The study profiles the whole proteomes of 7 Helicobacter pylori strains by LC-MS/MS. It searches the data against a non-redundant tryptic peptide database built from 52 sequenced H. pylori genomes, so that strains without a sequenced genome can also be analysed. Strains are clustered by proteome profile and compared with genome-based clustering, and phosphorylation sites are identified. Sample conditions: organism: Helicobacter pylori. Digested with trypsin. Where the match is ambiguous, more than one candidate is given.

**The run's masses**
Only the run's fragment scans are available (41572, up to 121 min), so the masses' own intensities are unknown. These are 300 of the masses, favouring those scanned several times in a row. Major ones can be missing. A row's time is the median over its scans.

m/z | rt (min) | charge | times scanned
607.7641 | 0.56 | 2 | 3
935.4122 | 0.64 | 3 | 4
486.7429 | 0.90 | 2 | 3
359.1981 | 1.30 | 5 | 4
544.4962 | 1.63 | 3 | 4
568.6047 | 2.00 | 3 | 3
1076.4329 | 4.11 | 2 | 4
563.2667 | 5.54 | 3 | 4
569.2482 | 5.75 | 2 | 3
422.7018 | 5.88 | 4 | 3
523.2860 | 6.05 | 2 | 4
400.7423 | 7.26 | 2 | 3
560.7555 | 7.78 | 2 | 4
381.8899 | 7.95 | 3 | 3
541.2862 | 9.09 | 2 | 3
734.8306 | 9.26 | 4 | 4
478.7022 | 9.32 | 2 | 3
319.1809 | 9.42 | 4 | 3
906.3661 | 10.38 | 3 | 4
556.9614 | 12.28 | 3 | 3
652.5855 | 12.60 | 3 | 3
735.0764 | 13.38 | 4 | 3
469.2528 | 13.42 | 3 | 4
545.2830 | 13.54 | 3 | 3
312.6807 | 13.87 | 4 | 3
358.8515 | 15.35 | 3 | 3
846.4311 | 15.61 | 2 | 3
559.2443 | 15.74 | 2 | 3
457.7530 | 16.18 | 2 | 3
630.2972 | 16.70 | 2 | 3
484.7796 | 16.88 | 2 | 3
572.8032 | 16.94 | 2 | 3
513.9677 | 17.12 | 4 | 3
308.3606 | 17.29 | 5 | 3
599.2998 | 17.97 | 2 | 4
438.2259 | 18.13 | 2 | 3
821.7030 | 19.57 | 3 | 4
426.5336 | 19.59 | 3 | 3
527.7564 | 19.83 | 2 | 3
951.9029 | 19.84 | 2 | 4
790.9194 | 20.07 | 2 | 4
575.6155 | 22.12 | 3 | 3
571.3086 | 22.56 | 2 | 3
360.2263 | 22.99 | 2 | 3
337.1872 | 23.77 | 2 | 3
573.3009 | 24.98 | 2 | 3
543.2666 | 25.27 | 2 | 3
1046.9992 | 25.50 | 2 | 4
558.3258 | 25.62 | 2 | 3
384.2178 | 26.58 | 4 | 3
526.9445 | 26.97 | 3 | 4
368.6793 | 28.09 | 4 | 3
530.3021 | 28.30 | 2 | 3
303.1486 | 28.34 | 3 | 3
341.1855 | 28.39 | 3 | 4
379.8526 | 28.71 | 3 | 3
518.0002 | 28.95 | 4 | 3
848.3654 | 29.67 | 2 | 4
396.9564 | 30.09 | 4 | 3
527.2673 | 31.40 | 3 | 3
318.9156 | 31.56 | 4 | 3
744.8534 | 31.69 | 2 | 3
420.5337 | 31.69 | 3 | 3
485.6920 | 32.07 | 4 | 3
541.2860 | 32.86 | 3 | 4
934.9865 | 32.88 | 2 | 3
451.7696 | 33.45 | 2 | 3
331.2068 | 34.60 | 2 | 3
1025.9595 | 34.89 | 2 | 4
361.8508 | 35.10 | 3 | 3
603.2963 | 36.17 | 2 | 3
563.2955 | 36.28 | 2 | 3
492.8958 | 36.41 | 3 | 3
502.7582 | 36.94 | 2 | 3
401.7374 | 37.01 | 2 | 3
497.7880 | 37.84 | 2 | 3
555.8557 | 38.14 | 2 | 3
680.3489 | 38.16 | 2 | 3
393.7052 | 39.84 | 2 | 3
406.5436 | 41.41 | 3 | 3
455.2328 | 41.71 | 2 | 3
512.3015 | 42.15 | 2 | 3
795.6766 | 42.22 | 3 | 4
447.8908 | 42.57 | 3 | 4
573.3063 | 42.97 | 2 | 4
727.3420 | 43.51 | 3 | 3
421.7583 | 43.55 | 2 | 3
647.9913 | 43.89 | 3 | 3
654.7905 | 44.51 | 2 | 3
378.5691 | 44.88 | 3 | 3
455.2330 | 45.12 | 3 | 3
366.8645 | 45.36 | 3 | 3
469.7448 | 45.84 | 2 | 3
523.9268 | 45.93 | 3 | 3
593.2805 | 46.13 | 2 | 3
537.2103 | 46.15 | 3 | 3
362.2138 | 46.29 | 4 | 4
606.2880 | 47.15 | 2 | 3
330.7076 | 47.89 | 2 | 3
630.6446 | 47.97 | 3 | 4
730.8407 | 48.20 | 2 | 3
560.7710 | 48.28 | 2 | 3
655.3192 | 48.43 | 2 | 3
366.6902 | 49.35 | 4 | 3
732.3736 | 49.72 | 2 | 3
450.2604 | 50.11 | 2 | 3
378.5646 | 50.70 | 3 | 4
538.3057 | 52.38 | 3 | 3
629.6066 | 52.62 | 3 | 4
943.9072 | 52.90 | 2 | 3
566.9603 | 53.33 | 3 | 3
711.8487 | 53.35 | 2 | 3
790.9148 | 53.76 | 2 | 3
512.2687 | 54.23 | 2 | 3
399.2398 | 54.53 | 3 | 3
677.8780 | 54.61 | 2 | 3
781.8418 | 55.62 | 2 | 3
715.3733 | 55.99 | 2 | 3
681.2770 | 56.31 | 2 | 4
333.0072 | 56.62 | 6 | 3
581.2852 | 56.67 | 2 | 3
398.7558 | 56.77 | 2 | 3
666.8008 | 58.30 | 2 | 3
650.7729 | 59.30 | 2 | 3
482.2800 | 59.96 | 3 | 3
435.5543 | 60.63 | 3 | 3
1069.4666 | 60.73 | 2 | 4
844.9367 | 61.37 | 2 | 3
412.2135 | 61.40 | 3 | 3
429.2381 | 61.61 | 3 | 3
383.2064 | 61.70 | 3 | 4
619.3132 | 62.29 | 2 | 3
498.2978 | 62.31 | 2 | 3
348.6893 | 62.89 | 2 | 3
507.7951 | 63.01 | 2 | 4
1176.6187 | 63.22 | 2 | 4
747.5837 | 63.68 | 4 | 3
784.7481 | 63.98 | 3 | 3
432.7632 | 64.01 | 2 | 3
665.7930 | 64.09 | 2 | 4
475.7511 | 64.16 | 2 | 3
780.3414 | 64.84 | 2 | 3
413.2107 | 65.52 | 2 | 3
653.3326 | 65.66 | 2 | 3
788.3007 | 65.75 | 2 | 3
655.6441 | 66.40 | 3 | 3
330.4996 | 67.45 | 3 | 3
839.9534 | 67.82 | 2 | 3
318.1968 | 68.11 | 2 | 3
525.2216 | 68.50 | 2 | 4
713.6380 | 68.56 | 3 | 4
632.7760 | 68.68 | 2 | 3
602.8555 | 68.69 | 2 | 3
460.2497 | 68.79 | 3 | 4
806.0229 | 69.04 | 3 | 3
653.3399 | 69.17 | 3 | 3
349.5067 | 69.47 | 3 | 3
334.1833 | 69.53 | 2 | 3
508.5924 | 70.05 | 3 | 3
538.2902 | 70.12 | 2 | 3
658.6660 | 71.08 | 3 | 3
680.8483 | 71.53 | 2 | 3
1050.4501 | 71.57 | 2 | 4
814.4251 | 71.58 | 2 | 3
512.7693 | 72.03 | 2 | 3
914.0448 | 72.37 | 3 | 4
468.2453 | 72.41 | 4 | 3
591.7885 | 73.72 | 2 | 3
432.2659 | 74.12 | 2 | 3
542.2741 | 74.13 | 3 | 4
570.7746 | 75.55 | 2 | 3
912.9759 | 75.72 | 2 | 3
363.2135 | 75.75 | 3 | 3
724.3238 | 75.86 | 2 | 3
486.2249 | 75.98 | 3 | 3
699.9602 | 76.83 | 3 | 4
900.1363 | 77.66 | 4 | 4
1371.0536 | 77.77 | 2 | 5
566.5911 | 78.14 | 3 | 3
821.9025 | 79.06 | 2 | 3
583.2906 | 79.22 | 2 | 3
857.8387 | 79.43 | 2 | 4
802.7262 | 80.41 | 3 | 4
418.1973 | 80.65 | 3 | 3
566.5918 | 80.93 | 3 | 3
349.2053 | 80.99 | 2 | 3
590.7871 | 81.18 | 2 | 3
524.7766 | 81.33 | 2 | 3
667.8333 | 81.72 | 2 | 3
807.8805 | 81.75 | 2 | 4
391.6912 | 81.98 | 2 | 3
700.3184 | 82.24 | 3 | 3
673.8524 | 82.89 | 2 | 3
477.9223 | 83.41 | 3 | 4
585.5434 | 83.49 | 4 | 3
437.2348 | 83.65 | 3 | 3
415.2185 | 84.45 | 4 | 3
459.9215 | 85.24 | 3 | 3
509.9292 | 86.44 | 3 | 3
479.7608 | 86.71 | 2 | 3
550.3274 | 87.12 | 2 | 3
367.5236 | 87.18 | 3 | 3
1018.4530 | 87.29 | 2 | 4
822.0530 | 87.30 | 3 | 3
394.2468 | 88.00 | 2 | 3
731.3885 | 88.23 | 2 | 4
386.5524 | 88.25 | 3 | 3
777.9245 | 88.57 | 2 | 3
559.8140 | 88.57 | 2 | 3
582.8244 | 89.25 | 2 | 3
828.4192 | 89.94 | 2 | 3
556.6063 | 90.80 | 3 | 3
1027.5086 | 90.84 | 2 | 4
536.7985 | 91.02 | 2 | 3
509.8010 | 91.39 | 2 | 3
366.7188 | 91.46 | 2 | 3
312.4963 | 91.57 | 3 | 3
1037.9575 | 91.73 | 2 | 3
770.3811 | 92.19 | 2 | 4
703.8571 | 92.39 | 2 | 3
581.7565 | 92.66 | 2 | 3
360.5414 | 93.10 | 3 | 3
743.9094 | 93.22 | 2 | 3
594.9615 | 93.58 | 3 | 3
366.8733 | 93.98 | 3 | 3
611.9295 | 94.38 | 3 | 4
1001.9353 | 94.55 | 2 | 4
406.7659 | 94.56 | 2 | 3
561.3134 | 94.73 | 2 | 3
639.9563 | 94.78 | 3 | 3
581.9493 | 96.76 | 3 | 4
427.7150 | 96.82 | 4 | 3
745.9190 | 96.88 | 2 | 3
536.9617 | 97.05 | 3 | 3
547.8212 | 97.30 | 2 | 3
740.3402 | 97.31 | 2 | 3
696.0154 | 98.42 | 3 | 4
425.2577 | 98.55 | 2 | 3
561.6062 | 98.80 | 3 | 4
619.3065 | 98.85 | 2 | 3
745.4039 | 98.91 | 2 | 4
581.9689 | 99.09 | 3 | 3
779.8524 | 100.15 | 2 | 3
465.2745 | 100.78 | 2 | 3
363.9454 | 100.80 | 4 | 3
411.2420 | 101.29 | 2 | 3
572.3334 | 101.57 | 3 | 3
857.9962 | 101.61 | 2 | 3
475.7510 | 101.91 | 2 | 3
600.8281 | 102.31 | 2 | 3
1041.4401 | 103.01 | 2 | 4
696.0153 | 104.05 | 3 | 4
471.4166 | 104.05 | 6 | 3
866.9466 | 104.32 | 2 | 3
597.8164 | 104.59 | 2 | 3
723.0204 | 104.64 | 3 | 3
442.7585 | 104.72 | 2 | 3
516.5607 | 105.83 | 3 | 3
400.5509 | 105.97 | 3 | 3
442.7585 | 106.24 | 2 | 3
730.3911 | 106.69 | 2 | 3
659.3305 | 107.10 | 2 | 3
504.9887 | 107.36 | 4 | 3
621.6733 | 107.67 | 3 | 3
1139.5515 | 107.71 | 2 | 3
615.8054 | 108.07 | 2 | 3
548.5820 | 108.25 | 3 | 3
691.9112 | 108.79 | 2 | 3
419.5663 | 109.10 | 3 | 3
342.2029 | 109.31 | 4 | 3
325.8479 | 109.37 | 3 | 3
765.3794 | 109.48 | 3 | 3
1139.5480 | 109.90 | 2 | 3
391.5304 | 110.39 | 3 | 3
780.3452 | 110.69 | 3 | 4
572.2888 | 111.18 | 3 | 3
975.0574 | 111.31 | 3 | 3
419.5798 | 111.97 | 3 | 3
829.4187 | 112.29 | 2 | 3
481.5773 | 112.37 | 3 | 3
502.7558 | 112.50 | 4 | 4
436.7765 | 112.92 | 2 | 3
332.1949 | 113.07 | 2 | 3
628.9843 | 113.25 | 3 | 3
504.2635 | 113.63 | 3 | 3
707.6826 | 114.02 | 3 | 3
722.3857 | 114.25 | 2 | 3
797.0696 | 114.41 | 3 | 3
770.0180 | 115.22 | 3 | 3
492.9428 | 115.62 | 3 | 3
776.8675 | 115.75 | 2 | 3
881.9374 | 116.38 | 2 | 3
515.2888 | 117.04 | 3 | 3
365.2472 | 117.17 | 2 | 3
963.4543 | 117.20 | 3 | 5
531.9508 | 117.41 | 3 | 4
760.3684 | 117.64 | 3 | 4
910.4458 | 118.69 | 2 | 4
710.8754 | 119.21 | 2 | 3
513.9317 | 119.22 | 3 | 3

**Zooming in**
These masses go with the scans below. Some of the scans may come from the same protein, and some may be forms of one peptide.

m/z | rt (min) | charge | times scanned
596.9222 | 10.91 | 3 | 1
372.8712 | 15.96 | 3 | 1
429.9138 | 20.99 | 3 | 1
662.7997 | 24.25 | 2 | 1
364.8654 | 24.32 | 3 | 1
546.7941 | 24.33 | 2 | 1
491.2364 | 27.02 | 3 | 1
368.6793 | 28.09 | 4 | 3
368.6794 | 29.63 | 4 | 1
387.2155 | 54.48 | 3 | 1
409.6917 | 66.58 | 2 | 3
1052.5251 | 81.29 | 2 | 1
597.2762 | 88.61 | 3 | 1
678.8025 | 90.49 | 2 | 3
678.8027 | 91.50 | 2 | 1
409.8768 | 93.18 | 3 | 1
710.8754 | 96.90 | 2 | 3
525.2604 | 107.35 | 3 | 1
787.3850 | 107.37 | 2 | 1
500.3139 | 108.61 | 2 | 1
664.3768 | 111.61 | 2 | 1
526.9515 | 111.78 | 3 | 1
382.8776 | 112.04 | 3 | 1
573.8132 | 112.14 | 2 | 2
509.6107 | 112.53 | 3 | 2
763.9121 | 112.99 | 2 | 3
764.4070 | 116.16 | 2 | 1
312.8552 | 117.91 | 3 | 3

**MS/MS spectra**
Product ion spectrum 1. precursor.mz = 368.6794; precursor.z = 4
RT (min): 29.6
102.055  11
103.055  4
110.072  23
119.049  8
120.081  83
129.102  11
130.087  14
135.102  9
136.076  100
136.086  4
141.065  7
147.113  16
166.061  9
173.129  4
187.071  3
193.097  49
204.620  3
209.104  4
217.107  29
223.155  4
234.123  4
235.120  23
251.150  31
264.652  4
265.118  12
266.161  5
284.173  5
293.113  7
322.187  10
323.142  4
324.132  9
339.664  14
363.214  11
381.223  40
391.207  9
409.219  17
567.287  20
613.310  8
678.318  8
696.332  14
Ions assigned: 147.113 (y1), 284.173 (y2), 381.223 (y3), 567.287 (y5), 696.332 (y6), 251.150 (b2), 322.187 (b3), 409.219 (b4), 613.310 (b6), 129.102 (y1-H2O), 130.087 (y1-NH3), 266.161 (y2-H2O), 363.214 (y3-H2O), 678.318 (y6-H2O), 339.664 (y6-H2O++), 391.207 (b4-H2O), 223.155 (a2), 187.071 (int(EG)), 209.104 (int(HA)), 235.120 (int(PH)), 265.118 (int(YE-CO)), 293.113 (int(YE)), 102.055 (imm E), 110.072 (imm H), 120.081 (imm F), 136.076 (imm Y)
Best match: LHASFGYEGEPHK
Est. probability: 99%
Source protein: Chaperone protein DnaJ (dnaJ, A0A1Q2PQG5)

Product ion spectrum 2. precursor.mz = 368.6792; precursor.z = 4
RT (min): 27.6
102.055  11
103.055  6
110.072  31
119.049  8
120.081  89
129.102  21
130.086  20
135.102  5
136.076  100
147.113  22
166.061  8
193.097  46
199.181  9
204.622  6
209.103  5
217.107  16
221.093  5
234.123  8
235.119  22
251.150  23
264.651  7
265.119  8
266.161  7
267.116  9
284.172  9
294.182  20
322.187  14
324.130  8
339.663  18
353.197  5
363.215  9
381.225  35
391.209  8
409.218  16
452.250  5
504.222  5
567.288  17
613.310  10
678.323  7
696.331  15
Same precursor as scan 1, but 2 min earlier. The peaks in common include scan 1's b3, b4, b6, y1, y2, y3, y5 and y6.
Ions assigned: 147.113 (y1), 284.172 (y2), 381.225 (y3), 567.288 (y5), 696.331 (y6), 251.150 (b2), 322.187 (b3), 409.218 (b4), 613.310 (b6), 129.102 (y1-H2O), 130.086 (y1-NH3), 266.161 (y2-H2O), 363.215 (y3-H2O), 678.323 (y6-H2O), 339.663 (y6-H2O++), 391.209 (b4-H2O), 193.097 (int(GY-CO)), 209.103 (int(HA)), 221.093 (int(GY)), 235.119 (int(PH)), 102.055 (imm E), 110.072 (imm H), 120.081 (imm F), 136.076 (imm Y)
Best match: LHASFGYEGEPHK
Est. probability: 99%
Source protein: Chaperone protein DnaJ (dnaJ, A0A1Q2PQG5)

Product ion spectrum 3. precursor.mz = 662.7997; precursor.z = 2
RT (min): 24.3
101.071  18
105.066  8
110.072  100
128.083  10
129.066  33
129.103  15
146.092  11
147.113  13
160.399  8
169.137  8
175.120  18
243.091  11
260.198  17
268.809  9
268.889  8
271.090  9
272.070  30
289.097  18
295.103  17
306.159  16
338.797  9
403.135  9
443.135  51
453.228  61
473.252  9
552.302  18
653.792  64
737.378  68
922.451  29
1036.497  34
Ions assigned: 175.120 (y1), 306.159 (y2), 453.228 (y3), 552.302 (y4), 737.378 (y6), 922.451 (y8), 1036.497 (y9), 289.097 (b2), 403.135 (b3), 271.090 (b2-H2O), 272.070 (b2-NH3), 443.135 (b4-NH3), 101.071 (a1), 653.792 (parent-H2O++)
Best match: QC(cam)NGQGQVFMR
Est. probability: 99%
Source protein: Chaperone protein DnaJ (dnaJ, A0A1Q2PQG5)

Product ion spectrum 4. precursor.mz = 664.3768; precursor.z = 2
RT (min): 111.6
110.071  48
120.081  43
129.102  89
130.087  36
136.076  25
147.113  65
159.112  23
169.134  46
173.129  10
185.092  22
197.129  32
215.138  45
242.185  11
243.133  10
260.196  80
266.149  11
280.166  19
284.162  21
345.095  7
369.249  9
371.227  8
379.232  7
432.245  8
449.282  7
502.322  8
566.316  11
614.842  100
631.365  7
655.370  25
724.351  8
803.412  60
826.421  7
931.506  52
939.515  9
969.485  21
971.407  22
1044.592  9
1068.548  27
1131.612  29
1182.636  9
Ions assigned: 147.113 (y1), 260.196 (y2), 502.322 (y4), 631.365 (y5), 803.412 (y7), 931.506 (y8), 1044.592 (y9), 1131.612 (y10), 566.316 (y10++), 614.842 (y11++), 197.129 (b2), 284.162 (b3), 826.421 (b8), 939.515 (b9), 1068.548 (b10), 129.102 (y1-H2O), 130.087 (y1-NH3), 242.185 (y2-H2O), 371.227 (y3-H2O), 266.149 (b3-H2O), 379.232 (b4-H2O), 169.134 (a2), 655.370 (parent-H2O++), 185.092 (int(PS)), 215.138 (int(EL-CO)), 243.133 (int(EL))
Best match: VPSLKGDELELK
Est. probability: 99%
Source protein: Chaperone protein DnaJ (dnaJ, A0A1Q2PQG5)

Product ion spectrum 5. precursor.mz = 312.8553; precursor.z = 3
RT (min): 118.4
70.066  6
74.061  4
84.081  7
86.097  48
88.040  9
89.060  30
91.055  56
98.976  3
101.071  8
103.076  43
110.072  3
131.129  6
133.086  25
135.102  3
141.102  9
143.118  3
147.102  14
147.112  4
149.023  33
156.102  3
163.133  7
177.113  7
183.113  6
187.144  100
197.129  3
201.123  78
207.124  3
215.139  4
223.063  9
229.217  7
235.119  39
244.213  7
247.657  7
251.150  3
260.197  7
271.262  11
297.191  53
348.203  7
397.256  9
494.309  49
Ions assigned: -
Best match: no peptide assigned

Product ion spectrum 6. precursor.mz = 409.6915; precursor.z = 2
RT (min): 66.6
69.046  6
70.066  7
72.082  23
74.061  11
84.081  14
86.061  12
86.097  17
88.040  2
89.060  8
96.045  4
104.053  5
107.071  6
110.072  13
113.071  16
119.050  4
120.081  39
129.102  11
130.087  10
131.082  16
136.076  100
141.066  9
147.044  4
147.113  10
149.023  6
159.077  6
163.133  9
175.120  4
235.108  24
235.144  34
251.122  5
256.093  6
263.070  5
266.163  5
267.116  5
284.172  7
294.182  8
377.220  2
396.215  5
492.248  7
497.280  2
Ions assigned: -
Best match: none found

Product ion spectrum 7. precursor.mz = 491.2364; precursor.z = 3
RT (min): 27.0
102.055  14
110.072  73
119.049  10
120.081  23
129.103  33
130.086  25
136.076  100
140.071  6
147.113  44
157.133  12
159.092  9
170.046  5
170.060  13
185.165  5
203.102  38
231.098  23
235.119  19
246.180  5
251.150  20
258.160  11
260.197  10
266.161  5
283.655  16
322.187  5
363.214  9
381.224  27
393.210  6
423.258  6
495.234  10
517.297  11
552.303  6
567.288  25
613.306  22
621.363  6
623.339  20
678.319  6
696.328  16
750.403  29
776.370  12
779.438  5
Same neutral mass as scan 2, at another charge. Recurring here: scan 2's b2, b3, b6, y1, y3, y5 and y6.
Ions assigned: 147.113 (y1), 381.224 (y3), 567.288 (y5), 696.328 (y6), 251.150 (b2), 322.187 (b3), 613.306 (b6), 776.370 (b7), 129.103 (y1-H2O), 130.086 (y1-NH3), 266.161 (y2-H2O), 363.214 (y3-H2O), 678.319 (y6-H2O), 235.119 (int(PH)), 102.055 (imm E), 110.072 (imm H), 120.081 (imm F), 136.076 (imm Y)
Best match: LHASFGYEGEPHK
Est. probability: 99%
Source protein: Chaperone protein DnaJ (dnaJ, A0A1Q2PQG5)

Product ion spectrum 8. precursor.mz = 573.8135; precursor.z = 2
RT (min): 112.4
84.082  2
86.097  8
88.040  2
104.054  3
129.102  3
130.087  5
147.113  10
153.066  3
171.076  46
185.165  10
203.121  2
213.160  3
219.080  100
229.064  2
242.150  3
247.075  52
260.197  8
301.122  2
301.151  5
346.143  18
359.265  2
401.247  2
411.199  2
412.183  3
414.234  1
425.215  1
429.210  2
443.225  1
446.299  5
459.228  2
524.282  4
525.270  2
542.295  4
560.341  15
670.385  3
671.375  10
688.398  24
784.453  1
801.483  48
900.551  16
Ions assigned: 147.113 (y1), 260.197 (y2), 359.265 (y3), 446.299 (y4), 560.341 (y5), 688.398 (y6), 801.483 (y7), 401.247 (y7++), 900.551 (y8), 247.075 (b2), 346.143 (b3), 459.228 (b4), 129.102 (y1-H2O), 130.087 (y1-NH3), 670.385 (y6-H2O), 671.375 (y6-NH3), 784.453 (y7-NH3), 229.064 (b2-H2O), 88.040 (a1), 219.080 (a2), 185.165 (int(VL-CO)), 213.160 (int(VL)), 242.150 (int(LQ)), 301.151 (int(NSV)), 414.234 (int(NSVI)), 429.210 (int(QNSV)), 443.225 (int(LQNS)), 84.082 (imm K-NH3), 86.097 (imm L/I), 104.054 (imm M)
Best match: DMVLQNSVIK
Est. probability: 99%
Source protein: Lipoprotein (DD776_04525, A0A2A6Z654)

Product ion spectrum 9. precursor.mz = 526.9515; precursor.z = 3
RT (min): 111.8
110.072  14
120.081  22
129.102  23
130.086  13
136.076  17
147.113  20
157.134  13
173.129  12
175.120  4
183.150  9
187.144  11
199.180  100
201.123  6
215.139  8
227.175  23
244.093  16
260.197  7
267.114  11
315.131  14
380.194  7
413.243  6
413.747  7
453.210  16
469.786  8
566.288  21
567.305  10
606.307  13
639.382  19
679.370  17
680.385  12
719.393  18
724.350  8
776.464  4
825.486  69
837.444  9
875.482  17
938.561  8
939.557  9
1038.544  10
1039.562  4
Ions assigned: 147.113 (y1), 606.307 (y5), 719.393 (y6), 875.482 (y8), 1038.544 (y9), 227.175 (b2), 129.102 (y1-H2O), 130.086 (y1-NH3), 199.180 (a2), 315.131 (int(NEA)), 136.076 (imm Y)
Best match: LINEAYGVLSDEKK
Est. probability: 90%
Source protein: Chaperone protein DnaJ (dnaJ, A0A1Q2PQG5)

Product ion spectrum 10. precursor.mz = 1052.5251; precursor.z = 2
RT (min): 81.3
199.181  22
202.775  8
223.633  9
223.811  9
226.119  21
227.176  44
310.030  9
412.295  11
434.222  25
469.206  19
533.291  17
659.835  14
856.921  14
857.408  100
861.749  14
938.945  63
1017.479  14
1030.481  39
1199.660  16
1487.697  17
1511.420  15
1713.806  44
Ions assigned: 434.222 (y4), 533.291 (y5), 1030.481 (y10), 1487.697 (y14), 1713.806 (y16), 857.408 (y16++), 938.945 (y17++), 227.176 (b2), 199.181 (a2)
Best match: IIYPQ(deam)NETISSHADVSAEK with an M+1 precursor
Est. probability: 50%
Could also be: IIYPQNETISSHADVSAEK with an M+2 precursor [25%]; IIYPQN(deam)ETISSHADVSAEK with an M+1 precursor [15%]
Deamidation and a 13C precursor both add about 1 Da.
Source protein: a variant or close relative of Nucleoside permease (HG562_05745, A0AAE7P5R4)

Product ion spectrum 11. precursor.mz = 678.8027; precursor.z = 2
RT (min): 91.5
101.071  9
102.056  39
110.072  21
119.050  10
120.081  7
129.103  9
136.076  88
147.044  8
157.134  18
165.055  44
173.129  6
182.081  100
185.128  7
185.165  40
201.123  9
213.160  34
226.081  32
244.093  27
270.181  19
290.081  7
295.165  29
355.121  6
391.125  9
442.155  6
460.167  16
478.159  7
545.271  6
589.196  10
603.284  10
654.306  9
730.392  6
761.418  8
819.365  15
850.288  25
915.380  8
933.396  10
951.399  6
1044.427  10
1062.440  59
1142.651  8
Ions assigned: 182.081 (y1), 295.165 (y2), 213.160 (b2), 603.284 (b5), 933.396 (b8), 1062.440 (b9), 915.380 (b8-H2O), 1044.427 (b9-H2O), 185.165 (a2), 173.129 (int(VT-CO)), 201.123 (int(VT)), 226.081 (int(EN-H2O)), 244.093 (int(EN)), 290.081 (int(C(cam)E)), 391.125 (int(TC(cam)E)), 460.167 (int(ESEN)), 478.159 (int(TC(cam)ES)), 102.056 (imm E), 136.076 (imm Y)
Best match: IVTC(cam)ESENEIY
Est. probability: 99%
Source protein: Large ribosomal subunit protein uL16 (rplP, P56041)

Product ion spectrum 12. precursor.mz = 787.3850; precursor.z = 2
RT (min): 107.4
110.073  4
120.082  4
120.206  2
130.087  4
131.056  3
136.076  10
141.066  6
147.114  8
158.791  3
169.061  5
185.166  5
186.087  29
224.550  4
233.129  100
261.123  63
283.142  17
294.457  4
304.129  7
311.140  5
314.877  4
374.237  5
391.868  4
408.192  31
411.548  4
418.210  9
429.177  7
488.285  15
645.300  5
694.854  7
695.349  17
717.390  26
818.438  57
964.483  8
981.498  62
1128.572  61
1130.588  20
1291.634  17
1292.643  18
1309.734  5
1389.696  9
Ions assigned: 147.114 (y1), 374.237 (y3), 488.285 (y4), 717.390 (y6), 818.438 (y7), 981.498 (y8), 1128.572 (y9), 1291.634 (y10), 694.854 (y11++), 186.087 (b2), 283.142 (b3), 130.087 (y1-NH3), 964.483 (y8-NH3), 169.061 (b2-NH3), 429.177 (b4-NH3), 233.129 (int(PY-CO)), 261.123 (int(PY)), 311.140 (int(YF)), 408.192 (int(PYF)), 120.082 (imm F), 136.076 (imm Y), 1292.643 (y10 M+1)
Best match: ANPYFYTTQNNLK
Est. probability: 99%
Source protein: Ferrochelatase (HGK51_04890, A0ABD7CCV2)

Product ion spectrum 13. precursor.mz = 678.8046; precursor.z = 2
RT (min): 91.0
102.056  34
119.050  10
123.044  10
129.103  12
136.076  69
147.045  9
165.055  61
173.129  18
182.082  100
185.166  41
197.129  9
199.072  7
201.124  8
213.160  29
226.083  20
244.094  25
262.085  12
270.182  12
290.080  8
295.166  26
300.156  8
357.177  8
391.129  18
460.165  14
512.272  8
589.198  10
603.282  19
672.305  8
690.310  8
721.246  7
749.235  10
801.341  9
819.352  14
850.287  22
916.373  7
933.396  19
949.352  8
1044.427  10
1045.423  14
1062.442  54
Same precursor as scan 11. Recurring here: that scan's b2, b5, b8, b9, y1 and y2.
Ions assigned: 182.082 (y1), 295.166 (y2), 213.160 (b2), 603.282 (b5), 690.310 (b6), 819.352 (b7), 933.396 (b8), 1062.442 (b9), 672.305 (b6-H2O), 801.341 (b7-H2O), 916.373 (b8-NH3), 1044.427 (b9-H2O), 1045.423 (b9-NH3), 185.166 (a2), 173.129 (int(VT-CO)), 201.124 (int(VT)), 226.083 (int(EN-H2O)), 244.094 (int(EN)), 262.085 (int(TC(cam))), 290.080 (int(C(cam)E)), 357.177 (int(NEI)), 391.129 (int(TC(cam)E)), 460.165 (int(ESEN)), 102.056 (imm E), 136.076 (imm Y)
Best match: IVTC(cam)ESENEIY
Est. probability: 99%
Source protein: Large ribosomal subunit protein uL16 (rplP, P56041)

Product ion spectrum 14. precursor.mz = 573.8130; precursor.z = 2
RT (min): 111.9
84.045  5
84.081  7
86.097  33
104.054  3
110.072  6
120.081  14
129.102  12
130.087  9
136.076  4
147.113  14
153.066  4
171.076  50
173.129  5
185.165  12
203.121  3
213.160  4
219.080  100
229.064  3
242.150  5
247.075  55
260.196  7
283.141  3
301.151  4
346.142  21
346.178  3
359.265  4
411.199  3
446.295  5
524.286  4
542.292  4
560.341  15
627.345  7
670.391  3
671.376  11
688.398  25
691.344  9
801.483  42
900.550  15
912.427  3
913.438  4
Same precursor as scan 8. The peaks in common include that scan's y1, y2, y3, y4, y5, y6, y7 and y8.
Ions assigned: 147.113 (y1), 260.196 (y2), 359.265 (y3), 446.295 (y4), 560.341 (y5), 688.398 (y6), 801.483 (y7), 900.550 (y8), 247.075 (b2), 346.142 (b3), 129.102 (y1-H2O), 130.087 (y1-NH3), 670.391 (y6-H2O), 671.376 (y6-NH3), 229.064 (b2-H2O), 219.080 (a2), 185.165 (int(VL-CO)), 213.160 (int(VL)), 242.150 (int(LQ)), 283.141 (int(NSV-H2O)), 301.151 (int(NSV)), 84.045 (imm Q-NH3), 84.081 (imm K-NH3), 86.097 (imm L/I), 104.054 (imm M)
Best match: DMVLQNSVIK
Est. probability: 99%
Source protein: Lipoprotein (DD776_04525, A0A2A6Z654)

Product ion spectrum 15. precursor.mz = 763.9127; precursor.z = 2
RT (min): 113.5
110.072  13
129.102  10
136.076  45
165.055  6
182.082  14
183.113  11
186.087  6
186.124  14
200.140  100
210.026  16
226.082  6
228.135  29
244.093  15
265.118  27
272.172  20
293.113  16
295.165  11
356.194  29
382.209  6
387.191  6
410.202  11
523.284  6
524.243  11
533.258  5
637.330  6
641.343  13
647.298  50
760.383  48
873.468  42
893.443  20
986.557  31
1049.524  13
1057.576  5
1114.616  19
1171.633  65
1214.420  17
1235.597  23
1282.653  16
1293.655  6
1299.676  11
Ions assigned: 533.258 (y4), 647.298 (y5), 760.383 (y6), 873.468 (y7), 986.557 (y8), 1057.576 (y9), 1114.616 (y10), 1171.633 (y11), 1299.676 (y12), 228.135 (b2), 356.194 (b3), 129.102 (y1-H2O), 387.191 (y3-NH3), 1282.653 (y12-NH3), 641.343 (y12-H2O++), 524.243 (b6-NH3), 637.330 (b7-NH3), 200.140 (a2), 186.087 (int(QG)), 226.082 (int(NE-H2O)), 244.093 (int(NE))
Best match: NLQGGALLINEQEK
Est. probability: 50%
Could also be: NIQGGALLINEQEK [50%]
Leucine and isoleucine cannot be told apart here.
Source protein: Polymer-forming cytoskeletal family protein (CV728_08170, A0A2T6VND7)

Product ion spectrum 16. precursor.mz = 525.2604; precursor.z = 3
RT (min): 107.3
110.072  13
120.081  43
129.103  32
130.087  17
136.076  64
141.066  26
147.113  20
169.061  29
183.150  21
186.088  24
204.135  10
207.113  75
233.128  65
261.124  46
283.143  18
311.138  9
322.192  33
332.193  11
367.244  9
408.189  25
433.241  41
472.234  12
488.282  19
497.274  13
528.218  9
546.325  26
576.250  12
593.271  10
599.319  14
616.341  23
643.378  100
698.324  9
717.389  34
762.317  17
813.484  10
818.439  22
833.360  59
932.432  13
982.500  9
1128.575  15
Same neutral mass as scan 12, in a different charge state and at about the same time. The peaks in common include scan 12's b2, b3, y1, y4, y6, y7 and y9.
Ions assigned: 147.113 (y1), 488.282 (y4), 616.341 (y5), 717.389 (y6), 818.439 (y7), 1128.575 (y9), 186.088 (b2), 283.143 (b3), 593.271 (b5), 129.103 (y1-H2O), 130.087 (y1-NH3), 599.319 (y5-NH3), 169.061 (b2-NH3), 576.250 (b5-NH3), 408.189 (int(PYF)), 120.081 (imm F), 136.076 (imm Y)
Best match: ANPYFYTTQNNLK
Est. probability: 99%
Source protein: Ferrochelatase (HGK51_04890, A0ABD7CCV2)

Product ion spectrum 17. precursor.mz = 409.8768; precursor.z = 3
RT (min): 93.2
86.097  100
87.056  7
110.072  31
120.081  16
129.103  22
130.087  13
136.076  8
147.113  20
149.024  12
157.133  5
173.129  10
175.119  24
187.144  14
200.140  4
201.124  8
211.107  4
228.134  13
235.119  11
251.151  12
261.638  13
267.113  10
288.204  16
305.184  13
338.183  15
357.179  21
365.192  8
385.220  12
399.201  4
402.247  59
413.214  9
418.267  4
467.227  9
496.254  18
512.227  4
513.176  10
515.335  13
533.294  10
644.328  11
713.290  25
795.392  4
Ions assigned: 175.119 (y1), 288.204 (y2), 402.247 (y3), 515.335 (y4), 201.124 (b2), 338.183 (b3), 467.227 (b4), 713.290 (b6), 385.220 (y3-NH3), 173.129 (a2), 200.140 (int(IN-CO)), 228.134 (int(IN)), 513.176 (int(HEMD)), 86.097 (imm L/I), 87.056 (imm N), 110.072 (imm H)
Best match: SLHEMDINLR
Est. probability: 99%
Source protein: Osmoprotection protein (BB468_00685, A0AB36S4G5)
Further peaks fit a co-eluting peptide: LHNM(ox)LTLDALPHDK/4 at m/z 409.22, with 147.113 (y1), 251.151 (b2), 365.192 (b3), 399.201 (y3), 496.254 (y4), 512.227 (b4)

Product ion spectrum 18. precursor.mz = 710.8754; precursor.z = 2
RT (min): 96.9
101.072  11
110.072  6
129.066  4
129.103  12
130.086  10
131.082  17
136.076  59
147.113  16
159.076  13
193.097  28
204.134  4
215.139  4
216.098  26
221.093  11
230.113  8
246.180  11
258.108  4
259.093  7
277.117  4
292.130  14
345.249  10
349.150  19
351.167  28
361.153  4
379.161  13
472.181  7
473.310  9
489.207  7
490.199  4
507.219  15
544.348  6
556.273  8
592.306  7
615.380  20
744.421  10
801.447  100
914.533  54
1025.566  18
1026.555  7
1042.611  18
Ions assigned: 147.113 (y1), 507.219 (y4), 801.447 (b6), 914.533 (b7), 129.103 (y1-H2O), 130.086 (y1-NH3), 361.153 (y3-NH3), 489.207 (y4-H2O), 490.199 (y4-NH3), 1025.566 (b8-H2O), 1026.555 (b8-NH3), 110.072 (imm H)
Best match: KHIFKM(ox)IEAC(cam)K
Est. probability: 80%
Source protein: Omega-protein (A0A3G1LWV0), if the peptide is right

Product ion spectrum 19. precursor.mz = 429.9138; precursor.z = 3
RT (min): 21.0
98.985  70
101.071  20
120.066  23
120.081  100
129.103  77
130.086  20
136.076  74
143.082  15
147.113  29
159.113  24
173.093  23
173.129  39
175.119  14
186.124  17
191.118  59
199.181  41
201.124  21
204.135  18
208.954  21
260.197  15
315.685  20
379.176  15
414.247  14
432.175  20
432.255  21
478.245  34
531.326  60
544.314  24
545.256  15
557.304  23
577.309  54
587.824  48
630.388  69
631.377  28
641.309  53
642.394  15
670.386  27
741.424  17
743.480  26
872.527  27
Ions assigned: 147.113 (y1), 432.255 (y3), 531.326 (y4), 630.388 (y5), 743.480 (y6), 872.527 (y7), 544.314 (y9++), 587.824 (y10++), 201.124 (b2), 545.256 (b5), 129.103 (y1-H2O), 130.086 (y1-NH3), 414.247 (y3-H2O), 641.309 (b6-NH3), 173.129 (a2), 432.175 (int(SSQE)), 101.071 (imm Q)
Best match: ISSQELVVERK
Est. probability: 99%
Source protein: Polymer-forming cytoskeletal family protein (CV728_08170, A0A2T6VND7)

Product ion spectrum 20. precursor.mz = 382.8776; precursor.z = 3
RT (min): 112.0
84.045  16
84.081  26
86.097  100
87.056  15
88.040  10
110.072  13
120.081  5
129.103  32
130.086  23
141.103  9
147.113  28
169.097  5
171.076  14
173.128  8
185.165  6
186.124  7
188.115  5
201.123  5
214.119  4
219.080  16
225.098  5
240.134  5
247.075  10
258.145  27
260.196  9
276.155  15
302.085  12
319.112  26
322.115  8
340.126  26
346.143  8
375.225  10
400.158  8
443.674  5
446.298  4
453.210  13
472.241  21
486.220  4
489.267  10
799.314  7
Same neutral mass as scan 14, at another charge and at about the same time. The peaks in common include scan 14's b2, b3, y1, y2 and y4.
Ions assigned: 147.113 (y1), 260.196 (y2), 446.298 (y4), 247.075 (b2), 346.143 (b3), 129.103 (y1-H2O), 130.086 (y1-NH3), 88.040 (a1), 219.080 (a2), 84.045 (imm Q-NH3), 84.081 (imm K-NH3), 86.097 (imm L/I), 87.056 (imm N)
Best match: DMVLQNSVIK
Est. probability: 99%
Source protein: Lipoprotein (DD776_04525, A0A2A6Z654)

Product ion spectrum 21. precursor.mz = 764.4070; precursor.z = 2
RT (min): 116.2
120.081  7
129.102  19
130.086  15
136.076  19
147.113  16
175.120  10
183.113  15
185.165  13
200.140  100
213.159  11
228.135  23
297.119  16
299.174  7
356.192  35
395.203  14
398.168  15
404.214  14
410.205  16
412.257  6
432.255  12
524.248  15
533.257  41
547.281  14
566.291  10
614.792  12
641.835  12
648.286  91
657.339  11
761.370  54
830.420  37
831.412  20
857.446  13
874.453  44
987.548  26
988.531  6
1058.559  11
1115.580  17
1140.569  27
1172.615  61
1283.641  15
Ions assigned: 147.113 (y1), 404.214 (y3), 533.257 (y4), 648.286 (y5), 761.370 (y6), 874.453 (y7), 987.548 (y8), 1172.615 (y11), 228.135 (b2), 356.192 (b3), 129.102 (y1-H2O), 130.086 (y1-NH3), 1283.641 (y12-NH3), 641.835 (y12-H2O++), 395.203 (b4-H2O), 524.248 (b6-NH3), 200.140 (a2), 299.174 (int(LQG))
Best match: NLQGGALLIN(deam)EQEK
Est. probability: 50%
Could also be: NIQGGALLIN(deam)EQEK [50%]
Leucine and isoleucine cannot be told apart here.
Source protein: Polymer-forming cytoskeletal family protein (CV728_08170, A0A2T6VND7)

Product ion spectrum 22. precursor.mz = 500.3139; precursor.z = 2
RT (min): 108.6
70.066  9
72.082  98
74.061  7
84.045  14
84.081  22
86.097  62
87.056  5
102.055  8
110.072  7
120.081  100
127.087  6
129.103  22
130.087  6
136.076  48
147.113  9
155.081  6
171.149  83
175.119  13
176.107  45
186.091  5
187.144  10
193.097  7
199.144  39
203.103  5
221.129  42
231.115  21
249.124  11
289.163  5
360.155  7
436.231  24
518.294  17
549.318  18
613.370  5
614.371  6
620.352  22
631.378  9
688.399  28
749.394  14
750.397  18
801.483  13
Ions assigned: 147.113 (y1), 518.294 (y5), 631.378 (y6), 688.399 (y7), 801.483 (y8), 199.144 (b2), 129.103 (y1-H2O), 130.087 (y1-NH3), 613.370 (y6-H2O), 171.149 (a2), 72.082 (imm V), 84.081 (imm K-NH3), 86.097 (imm L/I), 87.056 (imm N)
Best match: VVLGLGSNLK
Est. probability: 99%
Source protein: 2-amino-4-hydroxy-6-hydroxymethyldihydropteridine pyrophosphokinase (folK, A0A518YFW6)

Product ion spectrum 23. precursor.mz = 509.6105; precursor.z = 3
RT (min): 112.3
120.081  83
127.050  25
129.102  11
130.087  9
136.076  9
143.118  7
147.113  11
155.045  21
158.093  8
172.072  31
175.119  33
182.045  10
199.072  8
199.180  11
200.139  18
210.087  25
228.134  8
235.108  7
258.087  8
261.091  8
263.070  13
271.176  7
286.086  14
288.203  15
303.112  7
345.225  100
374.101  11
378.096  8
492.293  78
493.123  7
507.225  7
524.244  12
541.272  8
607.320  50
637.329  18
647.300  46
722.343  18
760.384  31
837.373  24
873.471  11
Ions assigned: 147.113 (y1), 647.300 (y5), 760.384 (y6), 873.471 (y7), 228.134 (b2), 541.272 (b6), 129.102 (y1-H2O), 130.087 (y1-NH3), 524.244 (b6-NH3), 637.329 (b7-NH3), 200.139 (a2)
Best match: NLQGGALLINEQEK
Est. probability: 45%
Could also be: NIQGGALLINEQEK [45%]
Leucine and isoleucine cannot be told apart here.
Source protein: Polymer-forming cytoskeletal family protein (CV728_08170, A0A2T6VND7)

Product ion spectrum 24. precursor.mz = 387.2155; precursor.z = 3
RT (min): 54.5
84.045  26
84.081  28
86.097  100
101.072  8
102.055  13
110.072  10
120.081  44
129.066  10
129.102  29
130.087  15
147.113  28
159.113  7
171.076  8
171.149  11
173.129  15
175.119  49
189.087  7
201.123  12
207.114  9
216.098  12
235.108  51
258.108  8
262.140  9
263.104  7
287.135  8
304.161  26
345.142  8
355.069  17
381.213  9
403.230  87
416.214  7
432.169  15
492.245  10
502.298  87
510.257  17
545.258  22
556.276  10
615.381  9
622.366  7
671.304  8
Against scan 19, this peptide measures about 128.09 Da lighter. Shared peaks include that scan's b2 and b5. Moved by the same mass: scan 19's y3 to 304.161 (y2 here), y4 to 403.230 (y3 here), y5 to 502.298 (y4 here), y6 to 615.381 (y5 here).
Ions assigned: 175.119 (y1), 304.161 (y2), 403.230 (y3), 502.298 (y4), 615.381 (y5), 201.123 (b2), 416.214 (b4), 545.258 (b5), 287.135 (y2-NH3), 173.129 (a2), 381.213 (parent-H2O+++), 216.098 (int(SQ)), 258.108 (int(QE)), 345.142 (int(SQE)), 432.169 (int(SSQE)), 84.045 (imm E-H2O), 86.097 (imm L/I), 101.072 (imm Q), 102.055 (imm E)
Best match: ISSQELVVER
Est. probability: 99%
Source protein: Polymer-forming cytoskeletal family protein (CV728_08170, A0A2T6VND7)

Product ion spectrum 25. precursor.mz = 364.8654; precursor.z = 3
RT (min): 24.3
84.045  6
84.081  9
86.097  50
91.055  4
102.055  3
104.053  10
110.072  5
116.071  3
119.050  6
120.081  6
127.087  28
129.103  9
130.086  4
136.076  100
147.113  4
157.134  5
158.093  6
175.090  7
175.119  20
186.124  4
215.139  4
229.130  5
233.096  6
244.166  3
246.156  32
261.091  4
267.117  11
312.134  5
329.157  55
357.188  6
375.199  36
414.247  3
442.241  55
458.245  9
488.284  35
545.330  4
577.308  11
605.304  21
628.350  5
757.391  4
Ions assigned: 175.119 (y1), 246.156 (y2), 375.199 (y3), 488.284 (y4), 329.157 (b3), 442.241 (b4), 605.304 (b5), 158.093 (y1-NH3), 229.130 (y2-NH3), 357.188 (y3-H2O), 312.134 (b3-NH3), 414.247 (a4), 577.308 (a5), 84.045 (imm E-H2O), 86.097 (imm L/I), 102.055 (imm E), 136.076 (imm Y)
Best match: RGDLYLEAR
Est. probability: 99%
Source protein: Chaperone protein DnaJ (dnaJ, A0A1Q2PQG5)

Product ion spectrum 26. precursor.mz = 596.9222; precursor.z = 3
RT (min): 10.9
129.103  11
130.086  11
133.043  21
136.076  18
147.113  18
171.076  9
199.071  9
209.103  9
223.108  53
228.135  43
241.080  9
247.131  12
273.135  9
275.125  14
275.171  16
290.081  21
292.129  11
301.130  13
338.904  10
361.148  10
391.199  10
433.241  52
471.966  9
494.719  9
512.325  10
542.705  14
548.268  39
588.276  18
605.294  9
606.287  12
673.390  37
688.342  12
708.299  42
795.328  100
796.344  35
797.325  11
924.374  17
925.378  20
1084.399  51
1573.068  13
Ions assigned: 147.113 (y1), 275.171 (y3), 433.241 (y5), 548.268 (y6), 708.299 (y7), 795.328 (y8), 924.374 (y9), 1084.399 (y10), 542.705 (y10++), 228.135 (b2), 391.199 (b3), 606.287 (b5), 129.103 (y1-H2O), 130.086 (y1-NH3), 588.276 (b5-H2O), 290.081 (int(C(cam)E)), 292.129 (int(QY)), 133.043 (imm C(cam)), 136.076 (imm Y)
Best match: VQYQSVC(cam)ESC(cam)DGTGAK
Est. probability: 99%
Source protein: Chaperone protein DnaJ (dnaJ, A0A1Q2PQG5)

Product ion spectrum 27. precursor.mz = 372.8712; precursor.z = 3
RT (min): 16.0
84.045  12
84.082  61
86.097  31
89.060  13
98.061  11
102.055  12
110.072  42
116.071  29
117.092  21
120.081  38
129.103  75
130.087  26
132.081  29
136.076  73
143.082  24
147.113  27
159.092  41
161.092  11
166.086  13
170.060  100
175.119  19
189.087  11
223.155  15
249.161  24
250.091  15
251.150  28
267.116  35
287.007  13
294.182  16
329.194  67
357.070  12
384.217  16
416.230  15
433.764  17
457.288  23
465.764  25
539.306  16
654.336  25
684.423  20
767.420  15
Ions assigned: 175.119 (y1), 329.194 (y3), 457.288 (y4), 684.423 (y6), 416.230 (y7++), 465.764 (y8++), 433.764 (y8-CH4SO++), 84.082 (imm K-NH3), 86.097 (imm L/I), 159.092 (imm W)
Best match: WVM(ox)NIKPGR
Est. probability: 99%
Source protein: Large ribosomal subunit protein uL16 (rplP, P56041)

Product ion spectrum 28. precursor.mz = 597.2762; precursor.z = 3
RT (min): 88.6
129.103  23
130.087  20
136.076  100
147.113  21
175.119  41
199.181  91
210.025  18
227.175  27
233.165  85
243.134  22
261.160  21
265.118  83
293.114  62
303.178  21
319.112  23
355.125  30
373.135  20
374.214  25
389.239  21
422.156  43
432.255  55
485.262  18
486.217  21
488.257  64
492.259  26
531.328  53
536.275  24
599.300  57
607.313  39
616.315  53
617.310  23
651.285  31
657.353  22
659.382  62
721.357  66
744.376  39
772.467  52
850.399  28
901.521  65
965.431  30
Ions assigned: -
Best match: no peptide assigned

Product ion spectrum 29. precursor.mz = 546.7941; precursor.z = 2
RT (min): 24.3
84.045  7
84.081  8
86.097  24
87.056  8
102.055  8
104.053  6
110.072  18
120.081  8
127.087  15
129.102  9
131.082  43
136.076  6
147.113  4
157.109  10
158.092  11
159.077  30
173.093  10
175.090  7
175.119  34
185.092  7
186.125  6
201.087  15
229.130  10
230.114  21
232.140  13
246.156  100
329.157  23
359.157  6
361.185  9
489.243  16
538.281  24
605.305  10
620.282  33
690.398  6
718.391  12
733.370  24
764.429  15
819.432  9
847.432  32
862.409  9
Same neutral mass as scan 25, in a different charge state and at about the same time. Recurring here: that scan's b3, b5, y1 and y2.
Ions assigned: 175.119 (y1), 246.156 (y2), 764.429 (y6), 329.157 (b3), 605.305 (b5), 718.391 (b6), 847.432 (b7), 157.109 (y1-H2O), 158.092 (y1-NH3), 229.130 (y2-NH3), 690.398 (a6), 819.432 (a7), 538.281 (parent-NH3++), 173.093 (int(EA-CO)), 201.087 (int(EA)), 84.045 (imm E-H2O), 86.097 (imm L/I), 102.055 (imm E), 136.076 (imm Y)
Best match: RGDLYLEAR
Est. probability: 99%
Source protein: Chaperone protein DnaJ (dnaJ, A0A1Q2PQG5)
Further peaks fit a co-eluting peptide: SAAELMQEGR/2 at m/z 546.26, with 159.077 (b2), 230.114 (b3), 232.140 (y2), 359.157 (b4), 361.185 (y3), 489.243 (y4), 620.282 (y5), 733.370 (y6), 862.409 (y7)

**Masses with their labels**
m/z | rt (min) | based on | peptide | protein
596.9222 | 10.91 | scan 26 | VQYQSVC(cam)ESC(cam)DGTGAK | dnaJ
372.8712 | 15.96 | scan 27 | WVM(ox)NIKPGR | rplP
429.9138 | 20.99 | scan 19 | ISSQELVVERK | Polymer-forming cytoskeletal family protein (A0A2T6VND7)
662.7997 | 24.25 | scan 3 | QC(cam)NGQGQVFMR | dnaJ
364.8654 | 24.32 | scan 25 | RGDLYLEAR | dnaJ
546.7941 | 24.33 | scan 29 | RGDLYLEAR | dnaJ
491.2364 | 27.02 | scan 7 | LHASFGYEGEPHK | dnaJ
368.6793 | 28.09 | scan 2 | LHASFGYEGEPHK | dnaJ
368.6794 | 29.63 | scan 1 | LHASFGYEGEPHK | dnaJ
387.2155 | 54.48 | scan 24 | ISSQELVVER | Polymer-forming cytoskeletal family protein (A0A2T6VND7)
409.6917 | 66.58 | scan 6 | unassigned | -
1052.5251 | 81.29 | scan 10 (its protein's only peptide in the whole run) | IIYPQ(deam)NETISSHADVSAEK with an M+1 precursor (uncertain) | a variant or close relative of Nucleoside permease (A0AAE7P5R4) (rests on one peptide)
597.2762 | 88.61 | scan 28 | unassigned | -
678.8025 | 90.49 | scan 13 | IVTC(cam)ESENEIY | rplP
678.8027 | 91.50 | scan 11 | IVTC(cam)ESENEIY | rplP
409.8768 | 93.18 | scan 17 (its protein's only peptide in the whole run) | SLHEMDINLR | Osmoprotection protein (A0AB36S4G5) (rests on one peptide)
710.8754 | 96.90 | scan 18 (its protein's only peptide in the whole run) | KHIFKM(ox)IEAC(cam)K (uncertain) | Omega-protein (A0A3G1LWV0), if the peptide is right (rests on one peptide)
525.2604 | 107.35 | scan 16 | ANPYFYTTQNNLK | Ferrochelatase (A0ABD7CCV2)
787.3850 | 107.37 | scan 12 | ANPYFYTTQNNLK | Ferrochelatase (A0ABD7CCV2)
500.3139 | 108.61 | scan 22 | VVLGLGSNLK | folK
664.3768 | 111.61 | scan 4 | VPSLKGDELELK | dnaJ
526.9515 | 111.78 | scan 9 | LINEAYGVLSDEKK | dnaJ
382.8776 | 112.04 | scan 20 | DMVLQNSVIK | Lipoprotein (A0A2A6Z654)
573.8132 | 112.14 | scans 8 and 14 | DMVLQNSVIK | Lipoprotein (A0A2A6Z654)
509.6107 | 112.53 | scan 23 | NLQGGALLINEQEK (I or L uncertain) | Polymer-forming cytoskeletal family protein (A0A2T6VND7)
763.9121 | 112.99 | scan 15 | NLQGGALLINEQEK (I or L uncertain) | Polymer-forming cytoskeletal family protein (A0A2T6VND7)
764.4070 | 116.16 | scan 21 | NLQGGALLIN(deam)EQEK (I or L uncertain) | Polymer-forming cytoskeletal family protein (A0A2T6VND7)
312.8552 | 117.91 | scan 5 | unassigned | -

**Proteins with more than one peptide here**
- Scans 1, 2, 3, 4, 7, 9, 25, 26 and 29: 6 peptides of Chaperone protein DnaJ (dnaJ, A0A1Q2PQG5). These scans cover residues 48-61, 137-152, 161-171, 238-246, 279-290 and 342-354 of its 369 residues.
- Scans 11, 13 and 27: 2 peptides of Large ribosomal subunit protein uL16 (rplP, P56041). These scans cover residues 93-101 and 131-141 of its 141 residues.
- Scans 15, 19, 21, 23 and 24: 3 peptides of Polymer-forming cytoskeletal family protein (CV728_08170, A0A2T6VND7). These scans cover residues 97-107 and 118-131 of its 136 residues.